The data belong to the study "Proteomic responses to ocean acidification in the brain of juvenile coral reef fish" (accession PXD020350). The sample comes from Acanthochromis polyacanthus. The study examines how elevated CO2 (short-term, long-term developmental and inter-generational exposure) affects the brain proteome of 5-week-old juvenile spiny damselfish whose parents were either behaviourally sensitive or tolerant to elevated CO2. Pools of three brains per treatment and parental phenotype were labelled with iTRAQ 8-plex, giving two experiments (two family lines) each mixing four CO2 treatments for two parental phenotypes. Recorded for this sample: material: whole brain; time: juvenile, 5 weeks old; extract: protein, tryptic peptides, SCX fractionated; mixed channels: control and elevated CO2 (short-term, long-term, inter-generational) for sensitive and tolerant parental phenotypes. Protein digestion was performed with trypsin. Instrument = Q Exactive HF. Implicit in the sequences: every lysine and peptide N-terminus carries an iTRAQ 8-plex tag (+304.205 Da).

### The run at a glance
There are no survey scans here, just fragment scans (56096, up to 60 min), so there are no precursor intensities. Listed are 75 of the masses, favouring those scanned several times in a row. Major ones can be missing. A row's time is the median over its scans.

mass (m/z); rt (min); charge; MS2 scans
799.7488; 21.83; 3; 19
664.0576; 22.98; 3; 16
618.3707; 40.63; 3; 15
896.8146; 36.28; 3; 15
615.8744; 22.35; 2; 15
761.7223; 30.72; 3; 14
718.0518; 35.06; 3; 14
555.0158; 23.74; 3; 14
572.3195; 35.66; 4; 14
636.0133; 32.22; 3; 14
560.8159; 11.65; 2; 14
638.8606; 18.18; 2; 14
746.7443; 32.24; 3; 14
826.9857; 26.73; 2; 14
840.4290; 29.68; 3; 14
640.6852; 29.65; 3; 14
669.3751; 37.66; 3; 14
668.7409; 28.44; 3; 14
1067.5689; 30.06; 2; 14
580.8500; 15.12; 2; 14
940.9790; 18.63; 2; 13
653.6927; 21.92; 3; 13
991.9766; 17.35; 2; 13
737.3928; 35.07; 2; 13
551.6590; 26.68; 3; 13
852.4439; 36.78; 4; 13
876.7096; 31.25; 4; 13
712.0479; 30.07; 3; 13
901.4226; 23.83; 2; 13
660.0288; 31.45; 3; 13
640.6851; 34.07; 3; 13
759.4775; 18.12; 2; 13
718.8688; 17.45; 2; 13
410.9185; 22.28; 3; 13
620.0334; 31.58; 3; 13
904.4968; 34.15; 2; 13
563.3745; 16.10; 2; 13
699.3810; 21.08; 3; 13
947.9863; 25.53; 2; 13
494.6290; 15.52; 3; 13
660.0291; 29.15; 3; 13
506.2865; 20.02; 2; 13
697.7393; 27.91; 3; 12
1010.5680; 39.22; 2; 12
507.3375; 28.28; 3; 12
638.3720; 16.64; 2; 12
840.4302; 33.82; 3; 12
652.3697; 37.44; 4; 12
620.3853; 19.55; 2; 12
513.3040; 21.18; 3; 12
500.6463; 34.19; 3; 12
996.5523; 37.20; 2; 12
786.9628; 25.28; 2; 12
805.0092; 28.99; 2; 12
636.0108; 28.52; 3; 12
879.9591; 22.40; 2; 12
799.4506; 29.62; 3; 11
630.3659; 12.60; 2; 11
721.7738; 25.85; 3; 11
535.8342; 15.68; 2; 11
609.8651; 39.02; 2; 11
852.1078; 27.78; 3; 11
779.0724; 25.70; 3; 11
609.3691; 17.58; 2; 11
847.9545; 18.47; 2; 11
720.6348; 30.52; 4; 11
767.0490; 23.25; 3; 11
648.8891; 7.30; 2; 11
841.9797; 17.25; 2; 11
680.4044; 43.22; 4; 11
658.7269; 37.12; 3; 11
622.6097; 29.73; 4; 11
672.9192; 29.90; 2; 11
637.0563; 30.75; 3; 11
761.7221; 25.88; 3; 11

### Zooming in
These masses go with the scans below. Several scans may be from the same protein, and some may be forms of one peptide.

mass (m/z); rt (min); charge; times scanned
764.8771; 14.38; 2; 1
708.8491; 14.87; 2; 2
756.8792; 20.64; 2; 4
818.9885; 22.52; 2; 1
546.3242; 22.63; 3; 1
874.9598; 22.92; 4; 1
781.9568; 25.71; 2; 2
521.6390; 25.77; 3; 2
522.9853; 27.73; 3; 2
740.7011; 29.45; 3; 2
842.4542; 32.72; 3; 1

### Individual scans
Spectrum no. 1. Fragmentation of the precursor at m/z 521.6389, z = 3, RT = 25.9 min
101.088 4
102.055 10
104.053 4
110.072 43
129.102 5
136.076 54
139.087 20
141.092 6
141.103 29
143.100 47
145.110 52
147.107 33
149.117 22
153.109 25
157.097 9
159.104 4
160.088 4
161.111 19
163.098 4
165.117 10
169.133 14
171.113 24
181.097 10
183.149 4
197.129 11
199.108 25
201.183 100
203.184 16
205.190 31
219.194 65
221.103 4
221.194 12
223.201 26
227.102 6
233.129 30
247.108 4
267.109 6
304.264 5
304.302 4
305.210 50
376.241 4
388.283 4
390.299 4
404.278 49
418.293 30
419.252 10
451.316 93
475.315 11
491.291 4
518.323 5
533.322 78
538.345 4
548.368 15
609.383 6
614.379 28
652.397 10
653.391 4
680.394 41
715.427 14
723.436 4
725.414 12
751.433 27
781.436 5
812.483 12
Annotated peaks: y1 = 451.316, y2 = 614.379, y3 = 715.427, y4 = 812.483, b1 = 418.293, b2 = 533.322, b3 = 680.394, b4 = 751.433, a1 = 390.299, a3 = 652.397, a4 = 723.436, Y immonium = 136.076, tag ion = 305.210
Best match: LDFAPTYK
Confidence: 99%
Source protein: Synaptojanin-1 (A0A3Q1FUF3)

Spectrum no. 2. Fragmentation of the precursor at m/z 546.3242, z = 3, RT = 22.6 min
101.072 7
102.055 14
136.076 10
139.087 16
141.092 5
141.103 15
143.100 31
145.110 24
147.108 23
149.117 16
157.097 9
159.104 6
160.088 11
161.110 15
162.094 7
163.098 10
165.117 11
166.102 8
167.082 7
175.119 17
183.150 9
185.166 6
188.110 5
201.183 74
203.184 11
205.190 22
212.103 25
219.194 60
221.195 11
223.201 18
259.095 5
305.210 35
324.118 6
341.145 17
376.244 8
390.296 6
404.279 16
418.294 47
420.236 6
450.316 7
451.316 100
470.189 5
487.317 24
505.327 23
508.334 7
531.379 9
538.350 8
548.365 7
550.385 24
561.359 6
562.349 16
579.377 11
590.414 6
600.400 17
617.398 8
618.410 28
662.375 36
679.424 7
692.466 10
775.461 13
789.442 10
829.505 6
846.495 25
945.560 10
Annotated peaks: y1 = 451.316, y2 = 550.385, y3 = 679.424, b1 = 418.294, b2 = 505.327, b3 = 618.410, b5 = 829.505, b2-H2O = 487.317, b3-H2O = 600.400, a1 = 390.296, a3 = 590.414, internal PNE = 341.145, internal PNEE = 470.189, E immonium = 102.055, tag ion = 305.210
Best match: ISLPNEEVK
Confidence: 90%
Source protein: Synaptojanin-1 (A0A3Q1FUF3)

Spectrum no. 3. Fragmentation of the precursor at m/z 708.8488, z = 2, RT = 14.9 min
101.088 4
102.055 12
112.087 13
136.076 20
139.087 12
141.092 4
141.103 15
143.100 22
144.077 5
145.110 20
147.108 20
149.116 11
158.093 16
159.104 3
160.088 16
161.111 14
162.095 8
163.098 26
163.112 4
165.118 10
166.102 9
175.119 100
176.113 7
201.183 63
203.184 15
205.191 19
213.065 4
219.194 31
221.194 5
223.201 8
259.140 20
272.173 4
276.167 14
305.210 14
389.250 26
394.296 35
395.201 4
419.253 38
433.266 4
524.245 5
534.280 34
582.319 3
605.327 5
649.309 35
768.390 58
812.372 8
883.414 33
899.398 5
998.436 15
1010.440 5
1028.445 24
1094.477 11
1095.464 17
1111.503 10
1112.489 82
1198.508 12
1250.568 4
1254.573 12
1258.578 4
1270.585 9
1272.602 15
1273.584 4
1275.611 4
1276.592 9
Annotated peaks: y1 = 175.119, y2 = 276.167, y3 = 389.250, y5 = 605.327, y6 = 768.390, y7 = 883.414, y8 = 998.436, b1 = 419.253, b2 = 534.280, b3 = 649.309, b4 = 812.372, b5 = 899.398, b6 = 1028.445, y1-NH3 = 158.093, y2-NH3 = 259.140, b6-H2O = 1010.440, E immonium = 102.055, R-NH3 immonium = 112.087, Y immonium = 136.076, tag ion = 305.210
Best match: NDDYSEITR
Confidence: 99%
Source protein: Synaptojanin-1 (A0A3Q1FUF3)

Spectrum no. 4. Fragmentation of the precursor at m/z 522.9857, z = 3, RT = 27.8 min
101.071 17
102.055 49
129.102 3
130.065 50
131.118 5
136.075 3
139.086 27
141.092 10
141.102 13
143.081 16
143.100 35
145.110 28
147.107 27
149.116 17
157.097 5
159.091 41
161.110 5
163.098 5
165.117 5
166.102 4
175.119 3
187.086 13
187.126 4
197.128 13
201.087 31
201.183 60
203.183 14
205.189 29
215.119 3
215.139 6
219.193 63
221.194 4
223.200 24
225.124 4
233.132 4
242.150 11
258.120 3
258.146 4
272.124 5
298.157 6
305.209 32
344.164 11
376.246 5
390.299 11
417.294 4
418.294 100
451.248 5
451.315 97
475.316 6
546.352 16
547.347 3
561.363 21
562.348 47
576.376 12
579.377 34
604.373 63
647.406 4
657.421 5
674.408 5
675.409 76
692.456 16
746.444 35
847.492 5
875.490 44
Annotated peaks: y1 = 451.315, y2 = 579.377, y3 = 692.456, b1 = 418.294, b2 = 604.373, b3 = 675.409, b4 = 746.444, b5 = 875.490, y2-H2O = 561.363, y2-NH3 = 562.348, a1 = 390.299, a2 = 576.376, a5 = 847.492, internal AA = 143.081, internal AE = 201.087, internal LQ = 242.150, internal WA = 258.120, internal AAE = 272.124, Q immonium = 101.071, E immonium = 102.055, W immonium = 159.091, tag ion = 305.209
Best match: LWAAELQK
Confidence: 99%
Source protein: Synaptojanin-1 (A0A3Q1FUF3)

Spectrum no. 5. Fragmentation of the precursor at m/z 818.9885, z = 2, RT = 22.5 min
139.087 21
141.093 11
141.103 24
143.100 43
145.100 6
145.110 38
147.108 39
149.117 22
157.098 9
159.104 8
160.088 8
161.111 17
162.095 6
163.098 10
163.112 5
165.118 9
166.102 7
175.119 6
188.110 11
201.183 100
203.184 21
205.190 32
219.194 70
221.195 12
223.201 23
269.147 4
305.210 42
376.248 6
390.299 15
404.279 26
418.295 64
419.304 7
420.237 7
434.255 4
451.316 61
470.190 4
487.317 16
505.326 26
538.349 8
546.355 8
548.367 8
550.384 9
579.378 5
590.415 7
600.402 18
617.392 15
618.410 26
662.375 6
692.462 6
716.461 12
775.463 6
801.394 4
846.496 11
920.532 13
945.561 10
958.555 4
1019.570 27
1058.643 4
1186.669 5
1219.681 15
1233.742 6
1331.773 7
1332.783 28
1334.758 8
Same neutral mass as scan 2, in a different charge state and at about the same time. Recurring here: that scan's b1, b2, b3, y1 and y2.
Annotated peaks: y1 = 451.316, y2 = 550.384, y6 = 1019.570, y8 = 1219.681, b1 = 418.295, b2 = 505.326, b3 = 618.410, b6 = 958.555, b2-H2O = 487.317, b3-H2O = 600.402, a1 = 390.299, a3 = 590.415, tag ion = 305.210
Best match: ISLPNEEVK
Confidence: 99%
Source protein: Synaptojanin-1 (A0A3Q1FUF3)

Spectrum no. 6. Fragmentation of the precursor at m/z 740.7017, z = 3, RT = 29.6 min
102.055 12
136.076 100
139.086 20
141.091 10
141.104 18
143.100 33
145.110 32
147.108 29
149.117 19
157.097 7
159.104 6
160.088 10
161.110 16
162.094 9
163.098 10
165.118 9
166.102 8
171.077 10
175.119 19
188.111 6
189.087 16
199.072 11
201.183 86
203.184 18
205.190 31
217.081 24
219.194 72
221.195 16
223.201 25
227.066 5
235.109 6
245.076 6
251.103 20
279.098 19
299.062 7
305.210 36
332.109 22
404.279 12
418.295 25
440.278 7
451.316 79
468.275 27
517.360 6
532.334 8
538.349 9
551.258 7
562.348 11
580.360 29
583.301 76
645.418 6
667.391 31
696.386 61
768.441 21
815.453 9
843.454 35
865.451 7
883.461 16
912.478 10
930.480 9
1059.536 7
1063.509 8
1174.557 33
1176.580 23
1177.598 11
Annotated peaks: y1 = 451.316, y2 = 580.360, y3 = 667.391, y4 = 768.441, y5 = 883.461, b1 = 468.275, b2 = 583.301, b3 = 696.386, b4 = 843.454, b5 = 930.480, b6 = 1059.536, b7 = 1174.557, y2-H2O = 562.348, y5-H2O = 865.451, b5-H2O = 912.478, a1 = 440.278, a4 = 815.453, internal TS-H2O = 171.077, internal TS = 189.087, internal SE-H2O = 199.072, internal SE = 217.081, internal ED-H2O = 227.066, internal FS = 235.109, internal ED = 245.076, internal DY-CO = 251.103, internal DY = 279.098, internal SED = 332.109, E immonium = 102.055, Y immonium = 136.076, tag ion = 305.210
Best match: YDLFSEDYDTSEK
Confidence: 90%
Source protein: Synaptojanin-1 (A0A3Q1FUF3)

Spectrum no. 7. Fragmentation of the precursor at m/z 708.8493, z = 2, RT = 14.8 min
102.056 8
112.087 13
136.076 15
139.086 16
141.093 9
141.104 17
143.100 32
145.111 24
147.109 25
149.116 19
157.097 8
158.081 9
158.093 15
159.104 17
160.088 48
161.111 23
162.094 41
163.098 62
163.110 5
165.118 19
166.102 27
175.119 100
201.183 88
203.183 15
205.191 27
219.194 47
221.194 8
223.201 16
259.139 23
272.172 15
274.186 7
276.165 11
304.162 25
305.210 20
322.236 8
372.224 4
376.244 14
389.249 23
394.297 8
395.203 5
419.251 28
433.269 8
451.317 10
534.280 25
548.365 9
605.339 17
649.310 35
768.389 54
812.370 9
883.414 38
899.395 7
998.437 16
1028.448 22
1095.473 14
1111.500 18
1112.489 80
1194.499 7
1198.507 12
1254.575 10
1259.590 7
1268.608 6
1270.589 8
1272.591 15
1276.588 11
The same precursor as scan 3 and at about the same time. Recurring here: that scan's b5, b6, y1, y2, y3, y6, y7 and y8.
Annotated peaks: y1 = 175.119, y2 = 276.165, y3 = 389.249, y6 = 768.389, y7 = 883.414, y8 = 998.437, b1 = 419.251, b2 = 534.280, b3 = 649.310, b4 = 812.370, b5 = 899.395, b6 = 1028.448, y1-NH3 = 158.093, y2-NH3 = 259.139, y3-NH3 = 372.224, E immonium = 102.056, R-NH3 immonium = 112.087, Y immonium = 136.076, tag ion = 305.210
Best match: NDDYSEITR
Confidence: 99%
Source protein: Synaptojanin-1 (A0A3Q1FUF3)

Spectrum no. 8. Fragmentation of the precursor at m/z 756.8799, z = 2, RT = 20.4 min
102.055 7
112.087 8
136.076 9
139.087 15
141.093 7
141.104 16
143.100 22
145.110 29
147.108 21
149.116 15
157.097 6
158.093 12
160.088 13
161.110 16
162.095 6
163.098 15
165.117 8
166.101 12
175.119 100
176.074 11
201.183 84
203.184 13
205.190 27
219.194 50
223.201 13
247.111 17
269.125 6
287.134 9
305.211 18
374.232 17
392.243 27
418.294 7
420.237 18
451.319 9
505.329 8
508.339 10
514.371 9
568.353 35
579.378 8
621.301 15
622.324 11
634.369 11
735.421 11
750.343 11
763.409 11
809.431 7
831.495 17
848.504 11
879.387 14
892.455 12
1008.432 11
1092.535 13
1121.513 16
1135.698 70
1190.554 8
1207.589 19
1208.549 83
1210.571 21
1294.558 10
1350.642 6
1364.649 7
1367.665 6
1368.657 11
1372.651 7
Annotated peaks: y1 = 175.119, y5 = 621.301, y6 = 750.343, y7 = 879.387, y8 = 1008.432, y9 = 1121.513, b1 = 392.243, b2 = 505.329, b3 = 634.369, b4 = 763.409, b5 = 892.455, y1-NH3 = 158.093, y2-NH3 = 287.134, a4 = 735.421, E immonium = 102.055, R-NH3 immonium = 112.087, tag ion = 305.211
Best match: SLEEEMSVER
Confidence: 99%
Source protein: Synaptojanin-1 (A0A3Q1FUF3)

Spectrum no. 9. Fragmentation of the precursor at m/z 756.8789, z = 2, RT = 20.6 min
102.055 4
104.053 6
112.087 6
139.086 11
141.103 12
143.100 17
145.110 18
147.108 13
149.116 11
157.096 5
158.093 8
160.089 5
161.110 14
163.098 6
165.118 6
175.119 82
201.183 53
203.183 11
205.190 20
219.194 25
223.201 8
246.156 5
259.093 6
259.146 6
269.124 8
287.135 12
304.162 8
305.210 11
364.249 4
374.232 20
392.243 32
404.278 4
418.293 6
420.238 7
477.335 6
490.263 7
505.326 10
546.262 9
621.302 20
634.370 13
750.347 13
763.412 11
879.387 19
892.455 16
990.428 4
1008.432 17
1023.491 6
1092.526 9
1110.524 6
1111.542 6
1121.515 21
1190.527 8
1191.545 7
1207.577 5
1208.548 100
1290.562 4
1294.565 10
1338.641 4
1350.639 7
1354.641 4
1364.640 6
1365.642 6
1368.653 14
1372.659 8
The same precursor as scan 8 and at about the same time. Recurring here: that scan's b4, b5, y1, y5, y6, y7, y8 and y9.
Annotated peaks: y1 = 175.119, y2 = 304.162, y4 = 490.263, y5 = 621.302, y6 = 750.347, y7 = 879.387, y8 = 1008.432, y9 = 1121.515, b1 = 392.243, b2 = 505.326, b3 = 634.370, b4 = 763.412, b5 = 892.455, b6 = 1023.491, b7 = 1110.524, b9 = 1338.641, y1-NH3 = 158.093, y2-NH3 = 287.135, y8-H2O = 990.428, b7-H2O = 1092.526, a1 = 364.249, a2 = 477.335, E immonium = 102.055, M immonium = 104.053, R-NH3 immonium = 112.087, tag ion = 305.210
Best match: SLEEEMSVER
Confidence: 99%
Source protein: Synaptojanin-1 (A0A3Q1FUF3)

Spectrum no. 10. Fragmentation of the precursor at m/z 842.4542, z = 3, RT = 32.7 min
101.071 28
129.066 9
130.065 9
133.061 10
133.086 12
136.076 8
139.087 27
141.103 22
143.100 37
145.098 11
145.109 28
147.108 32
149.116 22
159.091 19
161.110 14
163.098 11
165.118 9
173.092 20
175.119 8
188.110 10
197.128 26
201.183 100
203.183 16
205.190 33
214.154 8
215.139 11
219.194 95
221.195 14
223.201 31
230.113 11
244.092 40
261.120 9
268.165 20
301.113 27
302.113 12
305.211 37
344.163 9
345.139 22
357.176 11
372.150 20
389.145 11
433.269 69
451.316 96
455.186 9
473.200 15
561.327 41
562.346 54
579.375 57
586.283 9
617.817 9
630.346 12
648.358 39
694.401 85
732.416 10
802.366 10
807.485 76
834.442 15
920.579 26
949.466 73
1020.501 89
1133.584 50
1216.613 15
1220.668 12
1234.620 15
Annotated peaks: y1 = 451.316, y2 = 579.375, y3 = 694.401, y4 = 807.485, y8 = 1220.668, b1 = 433.269, b2 = 561.327, b3 = 648.358, b4 = 834.442, b5 = 949.466, b6 = 1020.501, b7 = 1133.584, y2-NH3 = 562.346, b3-H2O = 630.346, b8-H2O = 1216.613, internal AG = 129.066, internal TA-CO = 145.098, internal TA = 173.092, internal LT-H2O = 197.128, internal LT = 215.139, internal TAG = 230.113, internal DQ = 244.092, internal GDQ = 301.113, internal WD = 302.113, internal TAGD = 345.139, internal DQL = 357.176, internal AGDQ = 372.150, internal SWD = 389.145, Q immonium = 101.071, W immonium = 159.091, tag ion = 305.211
Best match: QQSWDALTAGDQLLDQK
Confidence: 99%
Source protein: Synaptojanin-1 (A0A3Q1FUF3)

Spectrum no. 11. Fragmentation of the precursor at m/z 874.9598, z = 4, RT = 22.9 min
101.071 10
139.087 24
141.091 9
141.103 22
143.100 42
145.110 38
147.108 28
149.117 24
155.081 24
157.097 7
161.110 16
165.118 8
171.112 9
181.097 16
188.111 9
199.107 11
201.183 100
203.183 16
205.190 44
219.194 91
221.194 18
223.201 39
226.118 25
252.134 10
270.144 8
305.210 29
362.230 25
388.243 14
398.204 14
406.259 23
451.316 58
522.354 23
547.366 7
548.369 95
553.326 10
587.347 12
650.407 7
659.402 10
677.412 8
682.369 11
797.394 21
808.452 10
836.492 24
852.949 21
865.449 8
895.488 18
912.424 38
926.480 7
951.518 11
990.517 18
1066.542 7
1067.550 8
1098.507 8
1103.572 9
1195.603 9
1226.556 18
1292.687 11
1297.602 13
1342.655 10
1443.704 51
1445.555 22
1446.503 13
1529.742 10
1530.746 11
Annotated peaks: y1 = 451.316, y2 = 548.369, y3 = 677.412, y4 = 808.452, y5 = 895.488, y9 = 1292.687, y10^2 = 682.369, b1 = 362.230, b3 = 587.347, b14^2 = 852.949, b15^2 = 926.480, b16^2 = 990.517, b18^2 = 1067.550, y3-H2O = 659.402, internal PGA = 226.118, internal GPP = 252.134, internal APT = 270.144, internal PTAQ = 398.204, Q immonium = 101.071, tag ion = 305.210
Best match: GPQPSRPSQGPPVDFQPGAPTAQSMEPK
Confidence: 90%
Source protein: Synaptojanin-1 (A0A3Q1FUF3)

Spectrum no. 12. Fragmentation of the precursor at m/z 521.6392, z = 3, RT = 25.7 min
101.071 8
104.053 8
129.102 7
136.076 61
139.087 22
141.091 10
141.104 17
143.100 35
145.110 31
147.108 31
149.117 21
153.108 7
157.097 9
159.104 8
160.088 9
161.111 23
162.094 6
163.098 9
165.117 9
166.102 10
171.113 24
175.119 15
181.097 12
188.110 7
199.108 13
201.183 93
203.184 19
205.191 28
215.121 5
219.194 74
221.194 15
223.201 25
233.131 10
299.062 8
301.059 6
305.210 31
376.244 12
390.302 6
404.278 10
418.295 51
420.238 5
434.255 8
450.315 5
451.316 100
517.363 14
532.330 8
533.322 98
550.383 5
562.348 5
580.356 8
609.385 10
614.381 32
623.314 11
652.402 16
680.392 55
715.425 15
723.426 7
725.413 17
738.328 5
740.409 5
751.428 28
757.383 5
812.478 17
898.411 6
The same precursor as scan 1 and at about the same time. Shared peaks include that scan's b1, b2, b3, b4, y1, y2, y3 and y4.
Annotated peaks: y1 = 451.316, y2 = 614.381, y3 = 715.425, y4 = 812.478, b1 = 418.295, b2 = 533.322, b3 = 680.392, b4 = 751.428, a1 = 390.302, a3 = 652.402, Y immonium = 136.076, tag ion = 305.210
Best match: LDFAPTYK
Confidence: 99%
Source protein: Synaptojanin-1 (A0A3Q1FUF3)

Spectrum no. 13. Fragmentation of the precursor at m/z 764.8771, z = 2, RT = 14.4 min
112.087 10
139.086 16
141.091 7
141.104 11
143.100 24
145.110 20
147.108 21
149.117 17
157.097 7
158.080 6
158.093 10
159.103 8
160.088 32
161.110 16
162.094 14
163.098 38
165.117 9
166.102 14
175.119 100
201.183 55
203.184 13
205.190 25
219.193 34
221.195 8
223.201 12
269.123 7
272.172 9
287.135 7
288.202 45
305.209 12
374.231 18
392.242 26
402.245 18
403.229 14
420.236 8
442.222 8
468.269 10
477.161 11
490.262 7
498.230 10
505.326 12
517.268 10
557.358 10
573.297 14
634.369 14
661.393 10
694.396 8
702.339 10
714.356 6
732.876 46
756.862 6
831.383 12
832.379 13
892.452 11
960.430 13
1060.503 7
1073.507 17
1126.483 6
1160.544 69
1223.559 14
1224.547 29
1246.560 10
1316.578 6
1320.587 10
Relative to scan 8, this peptide measures about 15.99 Da heavier. Recurring here: scan 8's b1, b2, b3, b5 and y1.
Annotated peaks: y1 = 175.119, y3 = 403.229, y4 = 490.262, b1 = 392.242, b2 = 505.326, b3 = 634.369, b5 = 892.452, y1-NH3 = 158.093, y2-NH3 = 287.135, y5-CH4SO = 573.297, y6-CH4SO = 702.339, y7-CH4SO = 831.383, y8-CH4SO = 960.430, y9-CH4SO = 1073.507, precursor-CH4SO^2 = 732.876, R-NH3 immonium = 112.087, tag ion = 305.209, y7-CH4SO 13C = 832.379
Best match: SLEEEM[Oxidation]SVER
Confidence: 99%
Source protein: Synaptojanin-1 (A0A3Q1FUF3)

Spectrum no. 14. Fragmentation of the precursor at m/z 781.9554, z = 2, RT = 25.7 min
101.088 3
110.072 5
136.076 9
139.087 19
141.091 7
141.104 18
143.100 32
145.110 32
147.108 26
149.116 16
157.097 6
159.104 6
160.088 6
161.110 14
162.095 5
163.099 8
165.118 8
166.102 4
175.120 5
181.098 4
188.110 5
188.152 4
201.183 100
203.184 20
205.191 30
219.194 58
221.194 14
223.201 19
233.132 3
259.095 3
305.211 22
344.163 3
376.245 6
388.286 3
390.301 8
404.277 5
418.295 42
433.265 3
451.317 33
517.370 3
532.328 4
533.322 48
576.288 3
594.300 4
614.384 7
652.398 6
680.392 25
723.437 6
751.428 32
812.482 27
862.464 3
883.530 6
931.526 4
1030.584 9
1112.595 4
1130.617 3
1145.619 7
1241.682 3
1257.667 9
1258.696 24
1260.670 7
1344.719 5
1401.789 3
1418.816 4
The same neutral mass as scan 12, in a different charge state and at about the same time. Shared peaks include scan 12's b1, b2, b3, b4, y1, y2 and y4.
Annotated peaks: y1 = 451.317, y2 = 614.384, y4 = 812.482, y5 = 883.530, y6 = 1030.584, y7 = 1145.619, b1 = 418.295, b2 = 533.322, b3 = 680.392, b4 = 751.428, b7 = 1112.595, y5-H2O^2 = 433.265, b6-H2O = 931.526, a1 = 390.301, a3 = 652.398, a4 = 723.437, Y immonium = 136.076, tag ion = 305.211
Best match: LDFAPTYK
Confidence: 99%
Source protein: Synaptojanin-1 (A0A3Q1FUF3)

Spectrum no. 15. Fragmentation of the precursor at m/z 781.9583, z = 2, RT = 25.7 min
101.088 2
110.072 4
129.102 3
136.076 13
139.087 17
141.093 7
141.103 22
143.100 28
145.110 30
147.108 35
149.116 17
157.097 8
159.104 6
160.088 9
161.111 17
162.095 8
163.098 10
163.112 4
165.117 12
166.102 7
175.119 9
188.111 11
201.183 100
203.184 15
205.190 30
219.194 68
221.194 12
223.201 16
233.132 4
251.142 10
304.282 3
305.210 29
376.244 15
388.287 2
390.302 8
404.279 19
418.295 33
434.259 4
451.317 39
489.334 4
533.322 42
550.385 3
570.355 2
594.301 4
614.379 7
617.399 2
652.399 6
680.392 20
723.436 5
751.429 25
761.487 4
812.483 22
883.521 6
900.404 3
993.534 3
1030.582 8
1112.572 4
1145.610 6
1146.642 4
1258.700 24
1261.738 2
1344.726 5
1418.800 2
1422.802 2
Same precursor as scan 14 and at about the same time. Shared peaks include scan 14's b3, b4, y1, y2, y4, y5, y6 and y7.
Annotated peaks: y1 = 451.317, y2 = 614.379, y4 = 812.483, y5 = 883.521, y6 = 1030.582, y7 = 1145.610, b1 = 418.295, b2 = 533.322, b3 = 680.392, b4 = 751.429, a1 = 390.302, a3 = 652.399, a4 = 723.436, Y immonium = 136.076, tag ion = 305.210
Best match: LDFAPTYK
Confidence: 99%
Source protein: Synaptojanin-1 (A0A3Q1FUF3)

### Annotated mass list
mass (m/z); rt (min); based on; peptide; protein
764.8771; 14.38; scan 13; SLEEEM[Oxidation]SVER; Synaptojanin-1 (A0A3Q1FUF3)
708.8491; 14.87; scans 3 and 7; NDDYSEITR; Synaptojanin-1 (A0A3Q1FUF3)
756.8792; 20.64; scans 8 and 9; SLEEEMSVER; Synaptojanin-1 (A0A3Q1FUF3)
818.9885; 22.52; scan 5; ISLPNEEVK; Synaptojanin-1 (A0A3Q1FUF3)
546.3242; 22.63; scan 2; ISLPNEEVK; Synaptojanin-1 (A0A3Q1FUF3)
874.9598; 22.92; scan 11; GPQPSRPSQGPPVDFQPGAPTAQSMEPK; Synaptojanin-1 (A0A3Q1FUF3)
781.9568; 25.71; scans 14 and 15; LDFAPTYK; Synaptojanin-1 (A0A3Q1FUF3)
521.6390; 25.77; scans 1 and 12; LDFAPTYK; Synaptojanin-1 (A0A3Q1FUF3)
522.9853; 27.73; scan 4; LWAAELQK; Synaptojanin-1 (A0A3Q1FUF3)
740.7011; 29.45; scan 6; YDLFSEDYDTSEK; Synaptojanin-1 (A0A3Q1FUF3)
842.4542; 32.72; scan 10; QQSWDALTAGDQLLDQK; Synaptojanin-1 (A0A3Q1FUF3)

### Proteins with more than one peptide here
- Scans 1, 2, 3, 4, 5, 6, 7, 8, 9, 10, 11, 12, 13, 14 and 15: 8 peptides of Synaptojanin-1 (A0A3Q1FUF3). These scans cover residues 612-619, 703-711, 737-745, 750-766, 780-800, 980-989 and 1070-1097 of its 1684 residues.